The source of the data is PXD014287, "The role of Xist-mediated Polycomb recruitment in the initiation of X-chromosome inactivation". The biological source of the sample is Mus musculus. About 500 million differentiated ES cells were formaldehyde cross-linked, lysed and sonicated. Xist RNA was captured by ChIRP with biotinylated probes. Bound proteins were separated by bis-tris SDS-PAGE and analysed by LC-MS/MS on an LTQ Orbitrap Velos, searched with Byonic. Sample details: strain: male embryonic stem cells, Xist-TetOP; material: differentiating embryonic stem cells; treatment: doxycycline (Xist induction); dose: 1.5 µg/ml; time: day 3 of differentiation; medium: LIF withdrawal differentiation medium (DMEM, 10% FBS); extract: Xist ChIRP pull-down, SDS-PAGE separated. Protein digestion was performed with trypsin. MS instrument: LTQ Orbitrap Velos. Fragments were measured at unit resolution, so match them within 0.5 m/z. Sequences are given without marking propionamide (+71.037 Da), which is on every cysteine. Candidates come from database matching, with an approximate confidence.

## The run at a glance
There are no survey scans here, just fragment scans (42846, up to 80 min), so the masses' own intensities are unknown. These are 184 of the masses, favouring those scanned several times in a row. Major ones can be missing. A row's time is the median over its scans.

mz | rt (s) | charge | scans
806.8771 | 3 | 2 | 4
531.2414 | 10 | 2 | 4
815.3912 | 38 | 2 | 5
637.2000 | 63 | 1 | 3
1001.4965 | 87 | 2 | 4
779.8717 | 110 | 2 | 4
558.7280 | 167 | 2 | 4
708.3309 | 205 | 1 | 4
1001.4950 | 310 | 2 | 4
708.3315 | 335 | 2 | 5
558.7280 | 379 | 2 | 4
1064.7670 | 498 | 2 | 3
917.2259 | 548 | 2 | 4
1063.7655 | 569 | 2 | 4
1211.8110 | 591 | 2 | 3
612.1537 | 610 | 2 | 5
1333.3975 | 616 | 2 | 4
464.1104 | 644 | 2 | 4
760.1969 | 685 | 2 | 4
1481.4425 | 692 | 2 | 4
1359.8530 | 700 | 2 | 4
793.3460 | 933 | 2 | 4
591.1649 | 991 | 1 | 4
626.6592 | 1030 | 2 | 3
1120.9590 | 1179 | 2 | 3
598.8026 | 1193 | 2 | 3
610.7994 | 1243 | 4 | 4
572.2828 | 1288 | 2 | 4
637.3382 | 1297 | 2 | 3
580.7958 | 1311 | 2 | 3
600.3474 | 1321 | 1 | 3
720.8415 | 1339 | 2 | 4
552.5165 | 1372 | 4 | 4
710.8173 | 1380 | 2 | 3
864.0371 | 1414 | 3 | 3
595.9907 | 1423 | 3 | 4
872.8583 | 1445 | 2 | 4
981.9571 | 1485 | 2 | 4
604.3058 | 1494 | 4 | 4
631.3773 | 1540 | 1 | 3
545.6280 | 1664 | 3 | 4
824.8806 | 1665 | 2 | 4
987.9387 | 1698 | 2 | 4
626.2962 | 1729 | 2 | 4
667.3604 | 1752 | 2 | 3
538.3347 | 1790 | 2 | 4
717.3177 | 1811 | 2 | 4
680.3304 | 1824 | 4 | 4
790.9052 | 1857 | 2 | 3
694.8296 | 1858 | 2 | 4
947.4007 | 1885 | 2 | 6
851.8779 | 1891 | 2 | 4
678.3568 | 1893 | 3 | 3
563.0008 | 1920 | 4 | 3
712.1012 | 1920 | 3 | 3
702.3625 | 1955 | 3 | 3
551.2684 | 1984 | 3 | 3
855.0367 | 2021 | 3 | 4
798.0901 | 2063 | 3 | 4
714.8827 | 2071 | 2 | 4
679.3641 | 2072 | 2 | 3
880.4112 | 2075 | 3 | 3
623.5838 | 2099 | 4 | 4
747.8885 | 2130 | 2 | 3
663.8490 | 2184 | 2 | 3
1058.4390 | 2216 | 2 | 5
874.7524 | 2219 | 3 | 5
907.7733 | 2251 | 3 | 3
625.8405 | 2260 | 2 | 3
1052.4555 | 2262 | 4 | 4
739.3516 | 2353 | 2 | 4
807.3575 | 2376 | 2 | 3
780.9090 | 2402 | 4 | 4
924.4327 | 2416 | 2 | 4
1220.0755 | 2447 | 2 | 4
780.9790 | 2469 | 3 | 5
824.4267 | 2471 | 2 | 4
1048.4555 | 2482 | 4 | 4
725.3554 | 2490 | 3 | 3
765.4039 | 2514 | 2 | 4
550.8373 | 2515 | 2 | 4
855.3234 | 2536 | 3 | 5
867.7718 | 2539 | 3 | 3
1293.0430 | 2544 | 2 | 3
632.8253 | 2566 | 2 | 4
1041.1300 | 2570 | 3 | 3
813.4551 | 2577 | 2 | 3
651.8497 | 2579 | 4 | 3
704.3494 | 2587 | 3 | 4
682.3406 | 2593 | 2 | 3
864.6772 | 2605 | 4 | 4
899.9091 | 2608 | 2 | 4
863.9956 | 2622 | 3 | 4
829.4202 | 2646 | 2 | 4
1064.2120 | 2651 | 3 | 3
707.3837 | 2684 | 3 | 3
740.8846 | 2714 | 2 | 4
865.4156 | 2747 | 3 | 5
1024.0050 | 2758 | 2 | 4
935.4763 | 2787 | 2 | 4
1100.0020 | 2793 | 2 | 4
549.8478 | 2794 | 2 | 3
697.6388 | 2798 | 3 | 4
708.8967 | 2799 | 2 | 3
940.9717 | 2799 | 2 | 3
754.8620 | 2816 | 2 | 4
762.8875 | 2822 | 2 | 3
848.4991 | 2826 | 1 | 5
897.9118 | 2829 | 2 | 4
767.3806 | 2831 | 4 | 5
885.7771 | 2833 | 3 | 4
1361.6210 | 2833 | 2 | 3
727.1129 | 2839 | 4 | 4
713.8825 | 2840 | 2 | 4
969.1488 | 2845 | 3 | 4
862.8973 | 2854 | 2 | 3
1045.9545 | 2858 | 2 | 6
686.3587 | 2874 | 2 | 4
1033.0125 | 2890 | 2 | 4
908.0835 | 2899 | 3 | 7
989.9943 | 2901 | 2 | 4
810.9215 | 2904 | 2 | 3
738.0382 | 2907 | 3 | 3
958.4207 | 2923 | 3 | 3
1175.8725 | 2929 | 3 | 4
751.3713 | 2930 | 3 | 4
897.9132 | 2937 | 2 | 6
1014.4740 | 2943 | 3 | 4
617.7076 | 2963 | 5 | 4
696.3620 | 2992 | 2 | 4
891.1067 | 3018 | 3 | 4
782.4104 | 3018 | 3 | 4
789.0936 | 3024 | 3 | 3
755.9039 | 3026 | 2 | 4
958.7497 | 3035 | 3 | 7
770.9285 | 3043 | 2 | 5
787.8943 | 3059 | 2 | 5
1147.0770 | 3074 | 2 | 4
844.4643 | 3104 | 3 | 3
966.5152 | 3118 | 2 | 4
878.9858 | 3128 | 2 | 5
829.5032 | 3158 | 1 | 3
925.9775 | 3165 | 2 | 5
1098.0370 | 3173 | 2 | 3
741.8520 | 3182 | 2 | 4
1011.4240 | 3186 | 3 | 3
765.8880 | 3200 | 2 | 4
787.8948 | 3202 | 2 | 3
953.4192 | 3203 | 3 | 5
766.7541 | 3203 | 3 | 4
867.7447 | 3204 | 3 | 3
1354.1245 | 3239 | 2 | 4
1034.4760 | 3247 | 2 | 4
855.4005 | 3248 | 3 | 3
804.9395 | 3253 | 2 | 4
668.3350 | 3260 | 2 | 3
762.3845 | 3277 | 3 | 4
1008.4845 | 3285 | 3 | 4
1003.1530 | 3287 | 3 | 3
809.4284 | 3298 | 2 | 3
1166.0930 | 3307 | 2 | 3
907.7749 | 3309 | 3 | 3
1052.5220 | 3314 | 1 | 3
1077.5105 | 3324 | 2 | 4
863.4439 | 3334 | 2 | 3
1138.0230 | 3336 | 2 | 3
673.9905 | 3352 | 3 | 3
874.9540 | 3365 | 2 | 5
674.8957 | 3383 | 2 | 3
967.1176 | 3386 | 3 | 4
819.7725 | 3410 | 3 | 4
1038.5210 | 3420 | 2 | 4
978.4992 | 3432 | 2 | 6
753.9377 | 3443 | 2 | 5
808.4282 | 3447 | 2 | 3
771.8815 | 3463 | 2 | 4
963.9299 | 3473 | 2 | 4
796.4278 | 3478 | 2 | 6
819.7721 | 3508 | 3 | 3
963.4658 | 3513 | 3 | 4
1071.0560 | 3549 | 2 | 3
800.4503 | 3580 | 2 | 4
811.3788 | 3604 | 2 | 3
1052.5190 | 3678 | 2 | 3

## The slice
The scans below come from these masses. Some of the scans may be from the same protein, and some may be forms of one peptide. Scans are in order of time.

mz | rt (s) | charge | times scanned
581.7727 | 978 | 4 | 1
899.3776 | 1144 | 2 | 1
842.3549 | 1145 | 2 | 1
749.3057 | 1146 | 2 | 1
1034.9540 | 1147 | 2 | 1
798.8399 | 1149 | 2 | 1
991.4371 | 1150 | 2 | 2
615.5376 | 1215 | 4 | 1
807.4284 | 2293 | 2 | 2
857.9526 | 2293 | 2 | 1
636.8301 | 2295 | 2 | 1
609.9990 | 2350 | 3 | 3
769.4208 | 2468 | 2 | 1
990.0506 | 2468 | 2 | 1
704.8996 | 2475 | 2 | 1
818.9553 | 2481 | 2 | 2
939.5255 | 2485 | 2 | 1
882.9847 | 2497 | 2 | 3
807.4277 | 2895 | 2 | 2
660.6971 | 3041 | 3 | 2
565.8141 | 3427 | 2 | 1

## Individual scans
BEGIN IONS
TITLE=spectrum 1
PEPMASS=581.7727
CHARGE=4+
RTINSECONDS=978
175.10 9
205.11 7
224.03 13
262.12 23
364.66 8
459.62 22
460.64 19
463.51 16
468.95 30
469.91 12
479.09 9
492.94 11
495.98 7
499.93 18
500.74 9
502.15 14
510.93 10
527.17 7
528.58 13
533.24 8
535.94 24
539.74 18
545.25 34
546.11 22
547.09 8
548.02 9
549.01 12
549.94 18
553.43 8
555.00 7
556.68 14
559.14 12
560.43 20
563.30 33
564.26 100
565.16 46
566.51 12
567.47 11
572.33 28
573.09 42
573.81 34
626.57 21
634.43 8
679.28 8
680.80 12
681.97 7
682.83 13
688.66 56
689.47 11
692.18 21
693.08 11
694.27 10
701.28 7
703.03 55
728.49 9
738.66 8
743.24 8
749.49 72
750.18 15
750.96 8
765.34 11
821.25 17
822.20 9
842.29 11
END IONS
Fragment ions: {"y(1) +R": 175.10, "y(2) +S": 262.12, "y(6)": 692.18, "y(7) +E": 821.25, "y(11)^2+": 680.80, "y(12)^2+ +H": 749.49, "y(14)^2+ +SV": 842.29, "b(5)": 527.17, "b(7) +NS": 728.49, "b(7)^2+": 364.66, "b(11)^2+": 634.43, "b(12)^2+ +H": 703.03, "b(14)^3+ +VE": 545.25, "b(18)^3+": 688.66, "y(6) M+1": 693.08, "y(7) M+1": 822.20}
Top candidate: RVSALNSVHCEHVEDEGESR (prob. 99%)
Source protein: Acetyl-CoA carboxylase 1 (Acaca, Q5SWU9)

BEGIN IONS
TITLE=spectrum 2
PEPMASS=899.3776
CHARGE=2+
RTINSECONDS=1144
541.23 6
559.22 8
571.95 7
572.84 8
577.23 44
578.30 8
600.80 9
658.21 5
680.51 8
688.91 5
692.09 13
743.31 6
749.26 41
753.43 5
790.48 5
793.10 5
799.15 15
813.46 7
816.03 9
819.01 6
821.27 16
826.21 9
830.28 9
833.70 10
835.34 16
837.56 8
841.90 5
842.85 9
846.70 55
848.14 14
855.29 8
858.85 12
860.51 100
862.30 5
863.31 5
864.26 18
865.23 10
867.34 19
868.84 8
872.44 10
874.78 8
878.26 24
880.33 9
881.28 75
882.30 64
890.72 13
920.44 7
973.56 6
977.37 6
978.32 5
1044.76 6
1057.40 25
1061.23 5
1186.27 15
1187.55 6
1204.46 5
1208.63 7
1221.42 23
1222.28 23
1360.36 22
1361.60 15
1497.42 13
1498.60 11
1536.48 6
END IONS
Compared with scan 1, the neutral mass is about 526.32 Da lighter. The peaks in common include that scan's y(6), y(7) and y(12)^2+.
Fragment ions: {"y(5)": 577.23, "y(6) +D": 692.09, "y(7) +E": 821.27, "y(8) +V": 920.44, "y(9) +H": 1057.40, "y(10) +E": 1186.27, "y(11) +C": 1360.36, "y(12) +H": 1497.42, "y(12)^2+": 749.26, "y(13)^2+ +V": 799.15, "b(7)": 878.26, "b(8) +V": 977.37, "b(10) +ED": 1221.42, "b(13) +EGE": 1536.48, "y(5)-H2O": 559.22, "b(10)-NH3": 1204.46, "y(5) M+1": 578.30, "y(12) M+1": 1498.60}
Top candidate: NSVHCEHVEDEGESR (prob. 99%)
Source protein: Acetyl-CoA carboxylase 1 (Acaca, Q5SWU9)

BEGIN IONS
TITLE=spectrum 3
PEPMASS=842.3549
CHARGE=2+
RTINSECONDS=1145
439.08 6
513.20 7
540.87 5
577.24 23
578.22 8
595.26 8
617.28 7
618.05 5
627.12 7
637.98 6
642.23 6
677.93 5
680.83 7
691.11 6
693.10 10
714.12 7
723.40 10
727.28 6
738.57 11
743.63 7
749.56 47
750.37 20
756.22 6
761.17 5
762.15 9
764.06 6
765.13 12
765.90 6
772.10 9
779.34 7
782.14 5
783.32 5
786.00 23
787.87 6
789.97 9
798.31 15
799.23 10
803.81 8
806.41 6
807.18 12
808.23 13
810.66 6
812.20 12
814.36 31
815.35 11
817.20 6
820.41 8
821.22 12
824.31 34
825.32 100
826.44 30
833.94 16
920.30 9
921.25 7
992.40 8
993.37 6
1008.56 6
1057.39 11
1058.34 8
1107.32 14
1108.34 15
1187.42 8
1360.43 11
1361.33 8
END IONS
Compared with scan 2, this peptide measures about 114.05 Da lighter. The peaks in common include that scan's y(5), y(7), y(8), y(9), y(11) and y(12)^2+. Moved by the same mass: that scan's b(10) to 1107.32 (b(9) here).
Fragment ions: {"y(5)": 577.24, "y(7) +ED": 821.22, "y(8) +V": 920.30, "y(9) +H": 1057.39, "y(11) +CE": 1360.43, "y(11)^2+": 680.83, "y(12)^2+ +H": 749.56, "b(5)": 627.12, "b(8) +HVE": 992.40, "b(9) +D": 1107.32, "y(13)-H2O^2+": 789.97, "y(5) M+1": 578.22, "y(8) M+1": 921.25, "b(8) M+1": 993.37, "y(9) M+1": 1058.34, "y(11) M+1": 1361.33}
Top candidate: SVHCEHVEDEGESR (prob. 99%)
Source protein: Acetyl-CoA carboxylase 1 (Acaca, Q5SWU9)

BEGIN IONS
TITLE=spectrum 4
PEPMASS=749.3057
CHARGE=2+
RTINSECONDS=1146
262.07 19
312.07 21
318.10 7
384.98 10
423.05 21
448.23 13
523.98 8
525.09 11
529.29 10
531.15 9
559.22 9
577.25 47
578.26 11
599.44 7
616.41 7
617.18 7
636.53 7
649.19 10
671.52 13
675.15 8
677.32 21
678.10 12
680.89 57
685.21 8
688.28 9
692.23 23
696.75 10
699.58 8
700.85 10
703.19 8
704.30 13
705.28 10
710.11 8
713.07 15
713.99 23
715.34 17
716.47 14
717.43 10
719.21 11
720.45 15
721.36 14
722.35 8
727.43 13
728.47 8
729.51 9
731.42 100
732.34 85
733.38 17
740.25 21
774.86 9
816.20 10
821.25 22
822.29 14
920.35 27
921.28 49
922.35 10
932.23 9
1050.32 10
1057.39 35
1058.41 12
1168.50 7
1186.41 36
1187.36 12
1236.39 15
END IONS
Relative to scan 3, this peptide measures about 186.10 Da lighter. Shared peaks include scan 3's y(5), y(7), y(8), y(9) and y(11)^2+. Moved by the same mass: scan 3's b(9) to 921.28 (b(7) here).
Fragment ions: {"y(2) +SR": 262.07, "y(4) +GE": 448.23, "y(5) +E": 577.25, "y(6) +D": 692.23, "y(7) +E": 821.25, "y(8) +V": 920.35, "y(9) +H": 1057.39, "y(9)^2+": 529.29, "y(10) +E": 1186.41, "y(11)^2+ +C": 680.89, "b(2) +HC": 312.07, "b(5) +EHV": 677.32, "b(7) +ED": 921.28, "b(8) +E": 1050.32, "b(10) +GE": 1236.39, "y(5)-H2O": 559.22, "y(6)-NH3": 675.15, "y(10)-H2O": 1168.50, "b(3)-H2O": 423.05, "a(5)": 649.19, "parent-H2O^2+": 740.25, "y(7) M+1": 822.29, "b(7) M+1": 922.35, "y(9) M+1": 1058.41, "y(10) M+1": 1187.36}
Top candidate: HCEHVEDEGESR (prob. 99%)
Source protein: Acetyl-CoA carboxylase 1 (Acaca, Q5SWU9)

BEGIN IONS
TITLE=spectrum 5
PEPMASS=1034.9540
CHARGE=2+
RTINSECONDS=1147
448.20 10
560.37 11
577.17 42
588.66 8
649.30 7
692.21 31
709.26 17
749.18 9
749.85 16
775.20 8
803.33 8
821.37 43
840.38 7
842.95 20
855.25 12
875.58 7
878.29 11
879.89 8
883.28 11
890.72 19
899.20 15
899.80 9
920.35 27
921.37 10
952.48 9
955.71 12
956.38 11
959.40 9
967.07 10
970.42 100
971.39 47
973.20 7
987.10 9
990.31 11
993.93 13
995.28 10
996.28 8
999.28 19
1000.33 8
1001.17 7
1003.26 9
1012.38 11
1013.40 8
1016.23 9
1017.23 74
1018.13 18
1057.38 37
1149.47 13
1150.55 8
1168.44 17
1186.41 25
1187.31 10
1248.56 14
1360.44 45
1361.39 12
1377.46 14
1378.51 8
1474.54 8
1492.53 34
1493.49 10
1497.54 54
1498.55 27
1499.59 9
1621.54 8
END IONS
Compared with scan 1, the neutral mass is about 255.17 Da lighter. Recurring here: that scan's y(6), y(7) and y(12)^2+.
Fragment ions: {"y(4)": 448.20, "y(5) +E": 577.17, "y(6) +D": 692.21, "y(7) +E": 821.37, "y(8) +V": 920.35, "y(9) +H": 1057.38, "y(10) +E": 1186.41, "y(11) +C": 1360.44, "y(12) +H": 1497.54, "y(12)^2+": 749.18, "y(15)^2+ +NSV": 899.80, "y(16)^2+ +L": 956.38, "b(7)": 709.26, "b(8) +C": 883.28, "b(9) +E": 1012.38, "b(10) +H": 1149.47, "b(11) +V": 1248.56, "b(12) +E": 1377.46, "b(13) +D": 1492.53, "b(14) +E": 1621.54, "y(7)-H2O": 803.33, "y(10)-H2O": 1168.44, "b(9)-NH3": 995.28, "b(13)-H2O": 1474.54, "a(8)": 855.25, "y(8) M+1": 921.37, "b(9) M+1": 1013.40, "b(10) M+1": 1150.55, "y(10) M+1": 1187.31, "y(11) M+1": 1361.39, "b(12) M+1": 1378.51, "b(13) M+1": 1493.49, "y(12) M+1": 1498.55}
Top candidate: SALNSVHCEHVEDEGESR (prob. 99%)
Source protein: Acetyl-CoA carboxylase 1 (Acaca, Q5SWU9)

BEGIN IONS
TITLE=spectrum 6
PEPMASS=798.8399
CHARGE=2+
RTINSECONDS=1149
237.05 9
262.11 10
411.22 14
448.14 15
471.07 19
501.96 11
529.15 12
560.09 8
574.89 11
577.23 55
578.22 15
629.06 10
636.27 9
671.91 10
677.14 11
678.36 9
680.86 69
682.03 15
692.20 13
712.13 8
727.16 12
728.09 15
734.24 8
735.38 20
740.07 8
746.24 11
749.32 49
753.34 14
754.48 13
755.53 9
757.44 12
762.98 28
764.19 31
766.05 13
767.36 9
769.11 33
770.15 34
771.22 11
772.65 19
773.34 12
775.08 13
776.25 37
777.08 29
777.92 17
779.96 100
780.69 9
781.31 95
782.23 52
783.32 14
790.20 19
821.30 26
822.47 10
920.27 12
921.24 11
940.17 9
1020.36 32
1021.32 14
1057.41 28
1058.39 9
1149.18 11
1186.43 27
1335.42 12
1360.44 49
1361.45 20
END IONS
Against scan 3, the neutral mass is about 87.03 Da lighter. Recurring here: that scan's y(5), y(7), y(8), y(9), y(11), y(11)^2+ and y(12)^2+. Shifted by that mass: that scan's b(9) to 1020.36 (b(8) here).
Fragment ions: {"y(2) +SR": 262.11, "y(4) +GE": 448.14, "y(5) +E": 577.23, "y(6) +D": 692.20, "y(7) +E": 821.30, "y(8) +V": 920.27, "y(9) +H": 1057.41, "y(9)^2+": 529.15, "y(10) +E": 1186.43, "y(11) +C": 1360.44, "y(11)^2+": 680.86, "y(12)^2+ +H": 749.32, "b(2) +VH": 237.05, "b(5) +CEH": 677.14, "b(6) +V": 776.25, "b(8) +ED": 1020.36, "b(11) +EGE": 1335.42, "b(3) or y(7)^2+": 411.22, "y(5) M+1": 578.22, "y(7) M+1": 822.47, "b(8) M+1": 1021.32, "y(9) M+1": 1058.39, "y(11) M+1": 1361.45}
Top candidate: VHCEHVEDEGESR (prob. 99%)
Source protein: Acetyl-CoA carboxylase 1 (Acaca, Q5SWU9)

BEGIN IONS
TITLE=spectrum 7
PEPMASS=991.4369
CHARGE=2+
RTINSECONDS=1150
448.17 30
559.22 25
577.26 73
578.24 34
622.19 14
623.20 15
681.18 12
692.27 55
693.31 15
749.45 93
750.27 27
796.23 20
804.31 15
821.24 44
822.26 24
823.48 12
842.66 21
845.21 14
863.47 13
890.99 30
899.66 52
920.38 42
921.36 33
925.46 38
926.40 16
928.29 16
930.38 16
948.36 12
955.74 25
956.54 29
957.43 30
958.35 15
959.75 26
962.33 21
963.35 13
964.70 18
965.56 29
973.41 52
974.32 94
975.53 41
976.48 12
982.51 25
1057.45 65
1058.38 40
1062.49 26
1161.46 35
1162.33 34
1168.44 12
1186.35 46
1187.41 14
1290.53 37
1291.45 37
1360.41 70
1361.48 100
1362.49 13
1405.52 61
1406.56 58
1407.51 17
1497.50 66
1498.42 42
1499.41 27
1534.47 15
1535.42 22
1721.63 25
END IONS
Compared with scan 5, this peptide measures about 87.03 Da lighter. Shared peaks include scan 5's y(7), y(8), y(9), y(10), y(11), y(12), y(12)^2+ and y(15)^2+. Shifted by that mass: that scan's b(7) to 622.19 (b(6) here), b(8) to 796.23 (b(7) here), b(9) to 925.46 (b(8) here), b(10) to 1062.49 (b(9) here), b(11) to 1161.46 (b(10) here).
Fragment ions: {"y(4)": 448.17, "y(5) +E": 577.26, "y(6) +D": 692.27, "y(7) +E": 821.24, "y(8) +V": 920.38, "y(9) +H": 1057.45, "y(10) +E": 1186.35, "y(11) +C": 1360.41, "y(12) +H": 1497.50, "y(12)^2+": 749.45, "y(14)^2+ +SV": 842.66, "y(15)^2+ +N": 899.66, "y(16)^2+ +L": 955.74, "b(6)": 622.19, "b(7) +C": 796.23, "b(8) +E": 925.46, "b(9) +H": 1062.49, "b(10) +V": 1161.46, "b(11) +E": 1290.53, "b(12) +D": 1405.52, "b(13) +E": 1534.47, "y(5)-H2O": 559.22, "y(7)-NH3": 804.31, "y(10)-H2O": 1168.44, "parent-H2O^2+": 982.51, "y(5) M+1": 578.24, "y(6) M+1": 693.31, "y(7) M+1": 822.26, "b(8) M+1": 926.40, "y(9) M+1": 1058.38, "y(10) M+1": 1187.41, "b(11) M+1": 1291.45, "b(12) M+1": 1406.56, "y(12) M+1": 1498.42}
Top candidate: ALNSVHCEHVEDEGESR (prob. 99%)
Source protein: Acetyl-CoA carboxylase 1 (Acaca, Q5SWU9)

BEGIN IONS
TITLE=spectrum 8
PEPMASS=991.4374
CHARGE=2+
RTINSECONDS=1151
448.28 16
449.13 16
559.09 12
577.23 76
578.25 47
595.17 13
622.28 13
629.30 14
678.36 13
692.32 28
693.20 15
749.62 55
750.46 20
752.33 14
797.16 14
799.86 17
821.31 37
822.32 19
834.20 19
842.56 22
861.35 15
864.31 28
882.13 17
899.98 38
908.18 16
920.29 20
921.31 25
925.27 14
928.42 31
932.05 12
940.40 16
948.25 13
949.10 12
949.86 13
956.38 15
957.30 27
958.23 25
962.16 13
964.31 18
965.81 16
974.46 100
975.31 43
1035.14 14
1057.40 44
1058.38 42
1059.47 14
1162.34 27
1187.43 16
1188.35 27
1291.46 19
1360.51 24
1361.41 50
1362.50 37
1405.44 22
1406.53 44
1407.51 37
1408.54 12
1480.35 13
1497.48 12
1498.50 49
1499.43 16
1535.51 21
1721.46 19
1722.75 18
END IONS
The same precursor as scan 7 and at about the same time. The peaks in common include that scan's y(6), y(7), y(8), y(9), y(11), y(12), y(12)^2+ and y(14)^2+.
Fragment ions: {"y(4)": 448.28, "y(5) +E": 577.23, "y(6) +D": 692.32, "y(7) +E": 821.31, "y(8) +V": 920.29, "y(9) +H": 1057.40, "y(11) +CE": 1360.51, "y(12) +H": 1497.48, "y(12)^2+": 749.62, "y(14)^2+ +SV": 842.56, "b(6)": 622.28, "b(8) +CE": 925.27, "y(6) M+1": 693.20, "y(7) M+1": 822.32}
Top candidate: ALNSVHCEHVEDEGESR (prob. 99%)
Source protein: Acetyl-CoA carboxylase 1 (Acaca, Q5SWU9)

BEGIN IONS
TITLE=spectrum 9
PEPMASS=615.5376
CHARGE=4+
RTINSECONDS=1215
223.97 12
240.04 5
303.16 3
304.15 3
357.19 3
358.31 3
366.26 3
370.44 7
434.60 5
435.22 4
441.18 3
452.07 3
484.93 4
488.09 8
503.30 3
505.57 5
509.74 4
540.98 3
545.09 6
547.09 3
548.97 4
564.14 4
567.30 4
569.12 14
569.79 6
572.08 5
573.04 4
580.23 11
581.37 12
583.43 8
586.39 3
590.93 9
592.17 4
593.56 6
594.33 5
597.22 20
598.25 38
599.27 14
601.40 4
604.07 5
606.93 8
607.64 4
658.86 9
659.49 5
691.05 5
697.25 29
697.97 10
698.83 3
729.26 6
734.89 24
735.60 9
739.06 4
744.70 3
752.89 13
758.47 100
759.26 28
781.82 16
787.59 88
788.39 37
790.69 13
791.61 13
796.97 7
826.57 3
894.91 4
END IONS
Fragment ions: {"y(13)^2+": 826.57, "y(14)^2+ +H": 894.91, "y(17)^3+ +NSV": 697.25, "y(18)^3+ +L": 734.89, "y(19)^3+ +A": 758.47, "y(14)^3+ or y(10)-H2O^2+": 597.22, "y(20)^3+ or b(14)-H2O^2+": 787.59}
Top candidate: VSALNSVHCEHVEDEGESRYK (prob. 95%)
Source protein: Acetyl-CoA carboxylase 1 (Acaca, Q5SWU9)

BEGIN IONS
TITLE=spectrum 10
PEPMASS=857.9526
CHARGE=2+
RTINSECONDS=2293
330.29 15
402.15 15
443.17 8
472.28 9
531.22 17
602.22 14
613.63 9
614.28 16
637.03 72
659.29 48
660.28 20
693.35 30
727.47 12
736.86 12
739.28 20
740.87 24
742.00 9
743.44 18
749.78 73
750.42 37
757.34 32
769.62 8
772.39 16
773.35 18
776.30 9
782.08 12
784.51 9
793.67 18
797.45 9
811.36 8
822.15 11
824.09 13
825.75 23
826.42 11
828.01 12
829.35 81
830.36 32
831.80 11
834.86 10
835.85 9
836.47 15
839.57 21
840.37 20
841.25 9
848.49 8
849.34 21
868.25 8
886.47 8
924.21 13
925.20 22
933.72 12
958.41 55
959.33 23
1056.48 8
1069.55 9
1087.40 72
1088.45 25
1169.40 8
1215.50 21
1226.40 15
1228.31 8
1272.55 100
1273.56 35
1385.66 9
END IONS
Fragment ions: {"y(3) +NLR": 402.15, "y(4) +E": 531.22, "y(5) +A": 602.22, "y(6) +G": 659.29, "y(7) +L": 772.39, "y(8) +G": 829.35, "y(9) +E": 958.41, "y(10) +E": 1087.40, "y(11) +K": 1215.50, "y(12) +G": 1272.55, "y(12)^2+": 637.03, "y(13) +I": 1385.66, "y(13)^2+": 693.35, "y(14)^2+ +I": 749.78, "b(4)": 443.17, "b(7) +GKE": 757.34, "b(8) +E": 886.47, "b(10) +GL": 1056.48, "y(8)-H2O": 811.36, "b(7)-H2O": 739.28, "b(8)-H2O": 868.25, "a(5) or b(9)^2+": 472.28, "y(6) M+1": 660.28, "y(8) M+1": 830.36, "y(9) M+1": 959.33, "y(10) M+1": 1088.45, "y(12) M+1": 1273.56}
Top candidate: TDIIGKEEGLGAENLR (prob. 99%)
Source protein: Acetyl-CoA carboxylase 1 (Acaca, Q5SWU9)

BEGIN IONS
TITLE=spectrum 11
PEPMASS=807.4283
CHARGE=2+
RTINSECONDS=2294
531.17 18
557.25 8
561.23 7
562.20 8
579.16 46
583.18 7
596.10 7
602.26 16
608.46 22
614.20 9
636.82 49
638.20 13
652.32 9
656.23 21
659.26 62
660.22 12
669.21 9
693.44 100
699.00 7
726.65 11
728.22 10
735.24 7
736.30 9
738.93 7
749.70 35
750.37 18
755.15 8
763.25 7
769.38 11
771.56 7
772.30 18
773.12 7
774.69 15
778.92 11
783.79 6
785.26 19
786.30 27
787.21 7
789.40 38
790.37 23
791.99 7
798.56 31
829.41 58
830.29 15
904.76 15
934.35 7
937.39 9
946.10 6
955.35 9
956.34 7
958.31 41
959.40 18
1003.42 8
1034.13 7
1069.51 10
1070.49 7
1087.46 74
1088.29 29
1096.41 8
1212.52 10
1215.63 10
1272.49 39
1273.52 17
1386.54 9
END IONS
Compared with scan 10, the neutral mass is about 101.05 Da lighter. Shared peaks include that scan's y(8), y(9), y(10), y(11), y(12), y(12)^2+, y(13)^2+ and y(14)^2+. Shifted by that mass: scan 10's b(7) to 656.23 (b(6) here), b(8) to 785.26 (b(7) here), b(10) to 955.35 (b(9) here).
Fragment ions: {"y(4)": 531.17, "y(5) +A": 602.26, "y(6) +G": 659.26, "y(7) +L": 772.30, "y(8) +G": 829.41, "y(9) +E": 958.31, "y(10) +E": 1087.46, "y(11) +K": 1215.63, "y(11)^2+": 608.46, "y(12) +G": 1272.49, "y(12)^2+": 636.82, "y(13)^2+ +I": 693.44, "y(14)^2+ +I": 749.70, "b(6)": 656.23, "b(7) +E": 785.26, "b(9) +GL": 955.35, "b(12) +GAE": 1212.52, "b(6)-H2O": 638.20, "b(9)-H2O": 937.39, "parent-H2O^2+": 798.56, "y(6) M+1": 660.22, "y(7) M+1": 773.12, "y(8) M+1": 830.29, "b(9) M+1": 956.34, "y(9) M+1": 959.40, "y(10) M+1": 1088.29, "y(12) M+1": 1273.52}
Top candidate: DIIGKEEGLGAENLR (prob. 99%)
Source protein: Acetyl-CoA carboxylase 1 (Acaca, Q5SWU9)

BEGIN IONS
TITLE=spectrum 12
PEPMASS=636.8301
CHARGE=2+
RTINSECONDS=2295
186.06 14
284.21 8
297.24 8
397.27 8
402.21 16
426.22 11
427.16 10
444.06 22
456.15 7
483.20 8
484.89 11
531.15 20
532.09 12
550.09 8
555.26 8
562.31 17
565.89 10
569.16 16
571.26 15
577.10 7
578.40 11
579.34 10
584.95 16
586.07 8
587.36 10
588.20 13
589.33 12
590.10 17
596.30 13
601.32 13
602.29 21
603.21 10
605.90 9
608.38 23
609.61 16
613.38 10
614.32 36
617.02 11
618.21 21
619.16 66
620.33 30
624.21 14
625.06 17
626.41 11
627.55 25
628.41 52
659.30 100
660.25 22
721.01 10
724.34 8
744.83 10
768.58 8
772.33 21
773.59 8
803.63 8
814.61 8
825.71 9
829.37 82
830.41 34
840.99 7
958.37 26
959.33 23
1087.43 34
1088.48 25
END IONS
Against scan 11, this peptide measures about 341.20 Da lighter. Shared peaks include scan 11's y(4), y(5), y(6), y(7), y(8), y(9), y(10) and y(11)^2+. Shifted by that mass: that scan's b(7) to 444.06 (b(4) here), b(9) to 614.32 (b(6) here).
Fragment ions: {"y(3) +NLR": 402.21, "y(4) +E": 531.15, "y(5) +A": 602.29, "y(6) +G": 659.30, "y(7) +L": 772.33, "y(8) +G": 829.37, "y(9) +E": 958.37, "y(10) +E": 1087.43, "y(11)^2+ +K": 608.38, "b(2) +GK": 186.06, "b(4) +EE": 444.06, "b(6) +GL": 614.32, "b(3)-H2O": 297.24, "b(5)-H2O": 483.20, "b(6)-H2O": 596.30, "b(8)-H2O": 724.34, "y(5) M+1": 603.21, "y(6) M+1": 660.25, "y(8) M+1": 830.41, "y(10) M+1": 1088.48}
Top candidate: GKEEGLGAENLR (prob. 99%)
Source protein: Acetyl-CoA carboxylase 1 (Acaca, Q5SWU9)

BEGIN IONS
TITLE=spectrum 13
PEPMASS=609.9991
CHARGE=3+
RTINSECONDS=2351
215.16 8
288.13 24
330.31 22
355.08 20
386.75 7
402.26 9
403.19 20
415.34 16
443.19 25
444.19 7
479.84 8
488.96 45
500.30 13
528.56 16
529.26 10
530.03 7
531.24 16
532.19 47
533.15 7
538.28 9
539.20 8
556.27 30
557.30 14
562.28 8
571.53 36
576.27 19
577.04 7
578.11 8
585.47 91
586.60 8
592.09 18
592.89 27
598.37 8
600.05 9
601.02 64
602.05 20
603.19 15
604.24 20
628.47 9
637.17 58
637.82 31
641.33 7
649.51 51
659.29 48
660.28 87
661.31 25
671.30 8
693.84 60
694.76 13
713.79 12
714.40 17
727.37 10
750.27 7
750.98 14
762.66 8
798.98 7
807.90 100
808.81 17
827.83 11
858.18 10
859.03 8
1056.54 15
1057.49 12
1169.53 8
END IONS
Compared with scan 10, the neutral mass is about 113.08 Da heavier. Recurring here: that scan's y(3), y(4), y(6), y(12)^2+, y(13)^2+ and y(14)^2+. Moved by the same mass: scan 10's b(4) to 556.27 (b(5) here), b(10) to 1169.53 (b(11) here).
Fragment ions: {"y(2) +LR": 288.13, "y(3) +N": 402.26, "y(4) +E": 531.24, "y(6) +GA": 659.29, "y(7)^2+ +L": 386.75, "y(8)^2+ +G": 415.34, "y(9)^2+ +E": 479.84, "y(12)^2+ +GKE": 637.17, "y(13)^2+ +I": 693.84, "y(14)^2+ +I": 750.27, "y(15)^2+ +D": 807.90, "y(16)^2+ +T": 858.18, "b(2) +IT": 215.16, "b(4) +DI": 443.19, "b(5) +I": 556.27, "b(10)": 1056.54, "b(10)^2+": 529.26, "b(11) +L": 1169.53, "b(11)^2+": 585.47, "b(13)^2+ +GA": 649.51, "b(14)^2+ +E": 713.79, "b(16)^2+ +NL": 827.83, "y(6)-H2O": 641.33, "b(5)-H2O": 538.28, "b(11)-H2O^2+": 576.27, "y(6)^2+ or b(3)": 330.31, "b(9)^2+ or y(14)^3+": 500.30, "parent-H2O^3+": 604.24, "b(4) M+1": 444.19, "b(5) M+1": 557.30, "b(10) M+1": 1057.49}
Top candidate: ITDIIGKEEGLGAENLR (prob. 99%)
Source protein: Acetyl-CoA carboxylase 1 (Acaca, Q5SWU9)

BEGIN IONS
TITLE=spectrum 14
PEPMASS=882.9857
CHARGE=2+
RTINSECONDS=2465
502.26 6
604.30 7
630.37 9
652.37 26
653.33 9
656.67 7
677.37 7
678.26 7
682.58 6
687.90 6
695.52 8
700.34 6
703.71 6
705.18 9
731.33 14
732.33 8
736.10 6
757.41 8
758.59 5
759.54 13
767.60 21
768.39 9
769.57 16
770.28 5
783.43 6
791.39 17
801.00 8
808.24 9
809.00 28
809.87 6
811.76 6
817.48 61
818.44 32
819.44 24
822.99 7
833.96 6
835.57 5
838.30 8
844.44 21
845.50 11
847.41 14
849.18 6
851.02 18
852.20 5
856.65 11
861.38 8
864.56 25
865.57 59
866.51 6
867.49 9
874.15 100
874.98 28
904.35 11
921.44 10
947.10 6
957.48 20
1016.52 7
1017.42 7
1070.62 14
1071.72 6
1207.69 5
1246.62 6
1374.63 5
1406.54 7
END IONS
Fragment ions: {"y(5)": 502.26, "y(7) +GA": 630.37, "y(8) +T": 731.33, "y(9) +L": 844.44, "y(10) +I": 957.48, "y(11) +I": 1070.62, "y(12) +H": 1207.69, "y(12)^2+": 604.30, "y(14)^2+ +NS": 705.18, "y(15)^2+ +E": 769.57, "b(7)": 808.24, "b(8) +I": 921.44, "b(6)-H2O": 677.37, "b(6)-NH3": 678.26, "b(7)-NH3": 791.39, "b(8)-NH3": 904.35, "b(9)-H2O": 1016.52, "b(12)-NH3": 1246.62, "b(14)-NH3": 1374.63, "parent-H2O^2+": 874.15, "y(8) M+1": 732.33, "y(9) M+1": 845.50, "y(11) M+1": 1071.72}
Top candidate: QVENSHIILTGAGALNK (prob. 50%); or QVENSHLILTGAGALNK (prob. 50%)
The sequence fits with Ile and with Leu.
Source protein: Acetyl-CoA carboxylase 1 (Acaca, Q5SWU9) (or a close relative)

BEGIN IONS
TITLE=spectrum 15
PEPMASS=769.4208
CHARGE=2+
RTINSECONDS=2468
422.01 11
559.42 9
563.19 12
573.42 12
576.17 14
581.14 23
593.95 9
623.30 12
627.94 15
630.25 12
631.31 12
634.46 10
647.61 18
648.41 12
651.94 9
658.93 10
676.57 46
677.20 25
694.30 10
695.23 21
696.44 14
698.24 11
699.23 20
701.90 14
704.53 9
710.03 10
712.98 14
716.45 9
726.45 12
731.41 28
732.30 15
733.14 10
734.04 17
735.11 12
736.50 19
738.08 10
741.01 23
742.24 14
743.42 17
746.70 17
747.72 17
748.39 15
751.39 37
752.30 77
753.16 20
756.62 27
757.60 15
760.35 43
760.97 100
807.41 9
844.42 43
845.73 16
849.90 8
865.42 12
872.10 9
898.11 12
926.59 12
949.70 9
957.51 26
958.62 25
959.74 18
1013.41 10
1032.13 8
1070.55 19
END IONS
Fragment ions: {"y(6)": 573.42, "y(7) +G": 630.25, "y(8) +T": 731.41, "y(9) +L": 844.42, "y(10) +I": 957.51, "y(11) +I": 1070.55, "b(5)": 581.14, "b(6) +I": 694.30, "b(7) +L": 807.41, "b(5)-H2O": 563.19, "b(6)-NH3": 677.20, "parent-H2O^2+": 760.35, "y(8) M+1": 732.30}
Top candidate: ENSHIILTGAGALNK (prob. 50%); or ENSHLILTGAGALNK (prob. 50%)
The sequence fits with Ile and with Leu.
Source protein: Acetyl-CoA carboxylase 1 (Acaca, Q5SWU9) (or a close relative)

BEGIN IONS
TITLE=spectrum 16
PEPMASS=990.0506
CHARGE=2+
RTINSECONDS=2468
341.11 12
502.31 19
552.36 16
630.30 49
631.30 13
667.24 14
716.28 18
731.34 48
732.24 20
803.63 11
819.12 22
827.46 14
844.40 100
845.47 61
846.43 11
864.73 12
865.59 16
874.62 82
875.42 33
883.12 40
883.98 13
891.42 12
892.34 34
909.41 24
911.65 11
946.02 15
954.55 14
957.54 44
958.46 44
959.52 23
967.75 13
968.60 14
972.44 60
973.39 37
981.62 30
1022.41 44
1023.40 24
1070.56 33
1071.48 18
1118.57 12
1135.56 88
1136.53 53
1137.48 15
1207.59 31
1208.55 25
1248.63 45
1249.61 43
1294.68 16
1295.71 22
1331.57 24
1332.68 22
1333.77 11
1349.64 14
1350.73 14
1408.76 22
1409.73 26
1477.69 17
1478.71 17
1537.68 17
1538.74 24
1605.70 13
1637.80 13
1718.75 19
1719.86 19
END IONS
Fragment ions: {"y(5)": 502.31, "y(7) +GA": 630.30, "y(8) +T": 731.34, "y(9) +L": 844.40, "y(10) +I": 957.54, "y(11) +L": 1070.56, "y(12) +H": 1207.59, "y(13) +S": 1294.68, "y(14) +N": 1408.76, "y(15) +E": 1537.68, "y(16)^2+ +V": 819.12, "y(17)^2+ +Q": 883.12, "b(8)": 909.41, "b(9) +L": 1022.41, "b(10) +I": 1135.56, "b(11) +L": 1248.63, "b(12) +T": 1349.64, "b(14) +GA": 1477.69, "b(16) +GA": 1605.70, "b(17) +L": 1718.75, "y(9)-NH3": 827.46, "b(6)-H2O": 667.24, "b(8)-H2O": 891.42, "b(8)-NH3": 892.34, "b(10)-NH3": 1118.57, "y(7) M+1": 631.30, "y(8) M+1": 732.24, "y(9) M+1": 845.47, "b(9) M+1": 1023.40, "y(11) M+1": 1071.48, "b(10) M+1": 1136.53, "y(12) M+1": 1208.55, "b(11) M+1": 1249.61, "b(12) M+1": 1350.73, "b(14) M+1": 1478.71, "b(17) M+1": 1719.86}
Top candidate: TIQVENSHLILTGAGALNK (prob. 99%)
Source protein: Acetyl-CoA carboxylase 1 (Acaca, Q5SWU9)

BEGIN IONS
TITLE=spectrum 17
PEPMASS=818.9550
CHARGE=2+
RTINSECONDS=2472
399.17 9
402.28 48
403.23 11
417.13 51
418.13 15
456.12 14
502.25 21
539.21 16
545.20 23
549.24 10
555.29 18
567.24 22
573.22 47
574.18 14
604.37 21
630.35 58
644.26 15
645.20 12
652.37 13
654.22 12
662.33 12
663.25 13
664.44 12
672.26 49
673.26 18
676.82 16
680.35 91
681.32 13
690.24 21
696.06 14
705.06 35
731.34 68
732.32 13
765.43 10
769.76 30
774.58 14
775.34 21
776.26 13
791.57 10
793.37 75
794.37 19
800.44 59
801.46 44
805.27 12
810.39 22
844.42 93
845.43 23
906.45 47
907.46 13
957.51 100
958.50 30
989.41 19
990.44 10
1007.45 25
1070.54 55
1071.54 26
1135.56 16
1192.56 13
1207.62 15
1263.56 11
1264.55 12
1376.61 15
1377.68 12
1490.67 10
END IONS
Fragment ions: {"y(5)": 502.25, "y(6) +A": 573.22, "y(7) +G": 630.35, "y(8) +T": 731.34, "y(9) +L": 844.42, "y(10) +I": 957.51, "y(11) +I": 1070.54, "y(12) +H": 1207.62, "y(12)^2+": 604.37, "y(14)^2+ +NS": 705.06, "b(5)": 567.24, "b(6) +I": 680.35, "b(7) +I": 793.37, "b(8) +L": 906.45, "b(9) +T": 1007.45, "b(11) +GA": 1135.56, "b(12) +G": 1192.56, "b(13) +A": 1263.56, "b(14) +L": 1376.61, "b(15) +N": 1490.67, "y(6)-H2O": 555.29, "b(5)-H2O": 549.24, "b(6)-H2O": 662.33, "b(6)-NH3": 663.25, "b(7)-H2O": 775.34, "b(9)-H2O": 989.41, "a(5)": 539.21, "a(6)": 652.37, "a(7)": 765.43, "y(6) M+1": 574.18, "b(6) M+1": 681.32, "y(8) M+1": 732.32, "b(7) M+1": 794.37, "y(9) M+1": 845.43, "b(8) M+1": 907.46, "y(10) M+1": 958.50, "y(11) M+1": 1071.54, "b(14) M+1": 1377.68}
Top candidate: VENSHIILTGAGALNK (prob. 50%); or VENSHLILTGAGALNK (prob. 50%)
The sequence fits with Ile and with Leu.
Source protein: Acetyl-CoA carboxylase 1 (Acaca, Q5SWU9) (or a close relative)

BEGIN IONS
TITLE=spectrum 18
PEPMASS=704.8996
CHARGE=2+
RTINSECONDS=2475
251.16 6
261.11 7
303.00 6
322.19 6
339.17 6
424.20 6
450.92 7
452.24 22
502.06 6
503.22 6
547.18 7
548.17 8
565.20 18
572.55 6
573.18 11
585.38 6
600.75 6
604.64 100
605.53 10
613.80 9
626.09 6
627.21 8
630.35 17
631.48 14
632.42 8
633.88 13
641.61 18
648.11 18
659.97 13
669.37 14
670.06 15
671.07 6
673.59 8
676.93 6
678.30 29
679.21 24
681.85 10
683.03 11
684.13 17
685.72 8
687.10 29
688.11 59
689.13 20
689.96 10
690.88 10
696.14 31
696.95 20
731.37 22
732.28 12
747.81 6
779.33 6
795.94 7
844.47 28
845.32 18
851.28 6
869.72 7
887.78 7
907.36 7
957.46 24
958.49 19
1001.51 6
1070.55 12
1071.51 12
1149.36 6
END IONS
Fragment ions: {"y(2) +NK": 261.11, "y(6)": 573.18, "y(7) +G": 630.35, "y(8) +T": 731.37, "y(9) +L": 844.47, "y(10) +I": 957.46, "y(11) +I": 1070.55, "y(12)^2+ +H": 604.64, "y(13)^2+ +S": 648.11, "b(3) +NSH": 339.17, "b(4) +I": 452.24, "b(5) +I": 565.20, "b(6) +L": 678.30, "b(7) +T": 779.33, "b(9) +GA": 907.36, "b(3)-NH3": 322.19, "b(5)-H2O": 547.18, "b(5)-NH3": 548.17, "a(4)": 424.20, "parent-H2O^2+": 696.14, "y(8) M+1": 732.28, "y(9) M+1": 845.32, "y(10) M+1": 958.49}
Top candidate: NSHIILTGAGALNK (prob. 50%); or NSHLILTGAGALNK (prob. 50%)
The sequence fits with Ile and with Leu.
Source protein: Acetyl-CoA carboxylase 1 (Acaca, Q5SWU9) (or a close relative)

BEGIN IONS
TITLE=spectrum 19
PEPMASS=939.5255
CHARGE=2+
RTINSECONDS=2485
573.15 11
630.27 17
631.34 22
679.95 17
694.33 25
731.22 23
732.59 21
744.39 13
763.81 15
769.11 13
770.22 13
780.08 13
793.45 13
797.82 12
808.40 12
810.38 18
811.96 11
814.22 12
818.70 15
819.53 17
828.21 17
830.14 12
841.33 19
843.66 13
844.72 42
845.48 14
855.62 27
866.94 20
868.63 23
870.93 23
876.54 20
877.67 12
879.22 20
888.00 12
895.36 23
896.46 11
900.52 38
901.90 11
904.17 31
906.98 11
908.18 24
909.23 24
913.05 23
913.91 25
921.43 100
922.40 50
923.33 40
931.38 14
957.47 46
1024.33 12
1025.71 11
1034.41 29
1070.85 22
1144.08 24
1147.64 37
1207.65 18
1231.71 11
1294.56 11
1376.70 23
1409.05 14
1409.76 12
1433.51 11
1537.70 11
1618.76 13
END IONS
Fragment ions: {"y(6)": 573.15, "y(7) +G": 630.27, "y(8) +T": 731.22, "y(9) +L": 844.72, "y(10) +I": 957.47, "y(12) +HI": 1207.65, "y(13) +S": 1294.56, "y(15) +EN": 1537.70, "b(7)": 808.40, "b(8) +I": 921.43, "b(9) +I": 1034.41, "b(10) +L": 1147.64, "b(13) +TGA": 1376.70, "b(11)-NH3": 1231.71, "b(8) M+1": 922.40}
Top candidate: IQVENSHIILTGAGALNK (prob. 50%); or IQVENSHLILTGAGALNK (prob. 50%)
The sequence fits with Ile and with Leu.
Source protein: Acetyl-CoA carboxylase 1 (Acaca, Q5SWU9) (or a close relative)

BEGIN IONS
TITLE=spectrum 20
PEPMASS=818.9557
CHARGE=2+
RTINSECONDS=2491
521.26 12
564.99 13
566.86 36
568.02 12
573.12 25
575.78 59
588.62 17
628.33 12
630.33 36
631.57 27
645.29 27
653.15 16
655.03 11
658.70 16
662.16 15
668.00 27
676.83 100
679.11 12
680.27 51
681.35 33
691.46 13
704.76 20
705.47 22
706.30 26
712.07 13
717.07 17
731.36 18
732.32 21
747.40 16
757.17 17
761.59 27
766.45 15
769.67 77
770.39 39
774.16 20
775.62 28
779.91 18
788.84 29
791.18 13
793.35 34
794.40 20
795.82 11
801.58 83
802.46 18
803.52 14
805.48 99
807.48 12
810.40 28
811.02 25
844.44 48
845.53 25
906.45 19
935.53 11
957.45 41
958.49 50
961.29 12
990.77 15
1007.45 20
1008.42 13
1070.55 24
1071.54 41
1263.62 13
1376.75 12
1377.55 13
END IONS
Fragment ions: {"y(7)": 630.33, "y(8) +T": 731.36, "y(9) +L": 844.44, "y(10) +I": 957.45, "y(11) +I": 1070.55, "y(15)^2+": 769.67, "b(6)": 680.27, "b(7) +I": 793.35, "b(8) +L": 906.45, "b(9) +T": 1007.45, "b(13)": 1263.62, "b(14) +L": 1376.75, "b(7) M+1": 794.40, "y(9) M+1": 845.53, "b(9) M+1": 1008.42}
Top candidate: VENSHIILTGAGALNK (prob. 50%); or VENSHLILTGAGALNK (prob. 50%)
The sequence fits with Ile and with Leu.
Source protein: Acetyl-CoA carboxylase 1 (Acaca, Q5SWU9) (or a close relative)

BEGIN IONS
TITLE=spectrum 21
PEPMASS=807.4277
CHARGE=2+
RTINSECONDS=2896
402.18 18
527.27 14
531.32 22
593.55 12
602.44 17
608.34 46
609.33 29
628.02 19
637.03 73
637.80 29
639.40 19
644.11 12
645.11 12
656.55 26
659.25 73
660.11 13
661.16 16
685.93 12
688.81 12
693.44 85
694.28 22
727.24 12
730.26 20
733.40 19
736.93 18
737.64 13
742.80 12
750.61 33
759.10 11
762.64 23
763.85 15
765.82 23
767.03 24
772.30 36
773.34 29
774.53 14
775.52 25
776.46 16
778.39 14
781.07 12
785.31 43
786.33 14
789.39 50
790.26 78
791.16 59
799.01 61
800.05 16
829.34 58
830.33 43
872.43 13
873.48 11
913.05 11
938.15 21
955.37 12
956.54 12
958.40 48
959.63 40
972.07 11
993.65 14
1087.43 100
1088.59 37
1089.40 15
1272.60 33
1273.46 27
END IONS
Same precursor as scan 11, but 10 min later. Recurring here: that scan's y(7), y(8), y(9), y(10), y(11)^2+, y(12), y(12)^2+ and y(13)^2+.
Fragment ions: {"y(3) +NLR": 402.18, "y(4) +E": 531.32, "y(6) +GA": 659.25, "y(7) +L": 772.30, "y(8) +G": 829.34, "y(9) +E": 958.40, "y(10) +E": 1087.43, "y(11)^2+ +K": 608.34, "y(12) +G": 1272.60, "y(12)^2+": 637.03, "y(13)^2+ +I": 693.44, "b(5)": 527.27, "b(7) +EE": 785.31, "b(9) +GL": 955.37, "y(6) M+1": 660.11, "b(7) M+1": 786.33, "y(10) M+1": 1088.59, "y(12) M+1": 1273.46}
Top candidate: DIIGKEEGLGAENLR (prob. 99%)
Source protein: Acetyl-CoA carboxylase 1 (Acaca, Q5SWU9)

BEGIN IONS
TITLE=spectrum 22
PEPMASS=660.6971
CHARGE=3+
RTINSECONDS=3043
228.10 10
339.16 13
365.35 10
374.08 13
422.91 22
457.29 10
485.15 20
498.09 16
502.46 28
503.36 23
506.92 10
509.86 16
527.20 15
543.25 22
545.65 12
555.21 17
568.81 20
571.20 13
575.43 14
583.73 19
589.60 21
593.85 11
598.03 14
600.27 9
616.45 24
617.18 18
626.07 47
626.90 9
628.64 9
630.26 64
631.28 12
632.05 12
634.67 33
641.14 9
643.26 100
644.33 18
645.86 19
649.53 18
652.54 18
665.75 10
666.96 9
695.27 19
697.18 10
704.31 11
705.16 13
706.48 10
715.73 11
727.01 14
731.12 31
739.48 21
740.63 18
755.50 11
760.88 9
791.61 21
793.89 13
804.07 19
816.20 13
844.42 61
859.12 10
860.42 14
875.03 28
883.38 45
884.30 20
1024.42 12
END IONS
Compared with scan 16, the neutral mass is about 0.98 Da heavier. Recurring here: scan 16's y(7), y(9) and y(17)^2+.
Fragment ions: {"y(3) +LNK": 374.08, "y(7)": 630.26, "y(9) +LT": 844.42, "y(9)^2+": 422.91, "y(17)^2+": 883.38, "b(5)": 571.20, "b(10)^2+": 568.81, "b(13)^2+ +LTG": 704.31, "b(16)^2+ +AGA": 804.07, "b(17)^2+ +L": 860.42, "y(8) or b(14)-H2O^2+": 731.12, "y(7) M+1": 631.28}
Top candidate: TIQVEN[+0.9840]SHLILTGAGALNK (prob. 80%); or TIQ[+0.9840]VENSHLILTGAGALNK (prob. 15%)
The site of the modification is ambiguous.
Source protein: Acetyl-CoA carboxylase 1 (Acaca, Q5SWU9)

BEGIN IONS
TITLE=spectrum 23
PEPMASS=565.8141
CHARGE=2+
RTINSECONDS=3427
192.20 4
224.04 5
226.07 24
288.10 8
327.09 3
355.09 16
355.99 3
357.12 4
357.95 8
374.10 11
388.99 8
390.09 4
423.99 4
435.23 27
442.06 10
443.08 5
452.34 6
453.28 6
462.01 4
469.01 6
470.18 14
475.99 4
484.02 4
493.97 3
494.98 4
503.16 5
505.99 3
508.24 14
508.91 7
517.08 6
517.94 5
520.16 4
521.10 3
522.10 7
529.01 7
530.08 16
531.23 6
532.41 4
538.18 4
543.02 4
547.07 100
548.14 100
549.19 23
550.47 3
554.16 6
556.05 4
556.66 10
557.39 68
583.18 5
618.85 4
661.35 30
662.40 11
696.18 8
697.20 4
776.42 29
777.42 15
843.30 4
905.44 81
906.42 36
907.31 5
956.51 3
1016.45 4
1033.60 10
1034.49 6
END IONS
Fragment ions: {"y(2) +LR": 288.10, "y(3) +F": 435.23, "y(5) +LL": 661.35, "y(6) +D": 776.42, "y(6)^2+": 388.99, "y(7) +E": 905.44, "y(8) +Q": 1033.60, "b(2) +PQ": 226.07, "b(3) +E": 355.09, "b(4) +D": 470.18, "b(5) +L": 583.18, "b(6) +L": 696.18, "b(7) +F": 843.30, "b(8) +L": 956.51, "y(8)-NH3": 1016.45, "y(8)-H2O^2+": 508.24, "a(3)": 327.09, "parent-H2O^2+": 556.66, "b(3) M+1": 355.99, "y(5) M+1": 662.40, "b(6) M+1": 697.20, "y(6) M+1": 777.42, "y(7) M+1": 906.42, "y(8) M+1": 1034.49}
Top candidate: PQEDLLFLR (prob. 99%)
Source protein: Acetyl-CoA carboxylase 1 (Acaca, Q5SWU9)

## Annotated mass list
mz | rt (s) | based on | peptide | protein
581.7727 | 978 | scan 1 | RVSALNSVHCEHVEDEGESR | Acaca
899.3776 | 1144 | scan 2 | NSVHCEHVEDEGESR | Acaca
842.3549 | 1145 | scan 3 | SVHCEHVEDEGESR | Acaca
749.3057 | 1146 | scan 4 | HCEHVEDEGESR | Acaca
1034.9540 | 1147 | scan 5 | SALNSVHCEHVEDEGESR | Acaca
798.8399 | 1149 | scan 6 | VHCEHVEDEGESR | Acaca
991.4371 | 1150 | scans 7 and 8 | ALNSVHCEHVEDEGESR | Acaca
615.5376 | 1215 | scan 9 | VSALNSVHCEHVEDEGESRYK | Acaca
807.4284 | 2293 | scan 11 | DIIGKEEGLGAENLR | Acaca
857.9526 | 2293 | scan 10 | TDIIGKEEGLGAENLR | Acaca
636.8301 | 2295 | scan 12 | GKEEGLGAENLR | Acaca
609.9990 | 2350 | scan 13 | ITDIIGKEEGLGAENLR | Acaca
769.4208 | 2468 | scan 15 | ENSHIILTGAGALNK (I or L uncertain) | Acaca (or a close relative)
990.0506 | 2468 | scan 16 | TIQVENSHLILTGAGALNK | Acaca
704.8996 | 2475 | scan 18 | NSHIILTGAGALNK (I or L uncertain) | Acaca (or a close relative)
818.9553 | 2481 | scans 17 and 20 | VENSHIILTGAGALNK (I or L uncertain) | Acaca (or a close relative)
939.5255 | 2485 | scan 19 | IQVENSHIILTGAGALNK (I or L uncertain) | Acaca (or a close relative)
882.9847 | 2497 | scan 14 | QVENSHIILTGAGALNK (I or L uncertain) | Acaca (or a close relative)
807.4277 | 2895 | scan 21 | DIIGKEEGLGAENLR | Acaca
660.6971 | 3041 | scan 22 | TIQVEN[+0.9840]SHLILTGAGALNK (site uncertain) | Acaca
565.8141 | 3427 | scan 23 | PQEDLLFLR | Acaca

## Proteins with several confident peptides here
- Scans 1, 2, 3, 4, 5, 6, 7, 8, 9, 10, 11, 12, 13, 14, 15, 16, 17, 18, 19, 20, 21, 22 and 23: 19 peptides of Acetyl-CoA carboxylase 1 (Acaca, Q5SWU9). These scans cover residues 1692-1700, 1759-1797 and 1837-1855 of its 2345 residues. 5 of the peptides could also come from a close relative.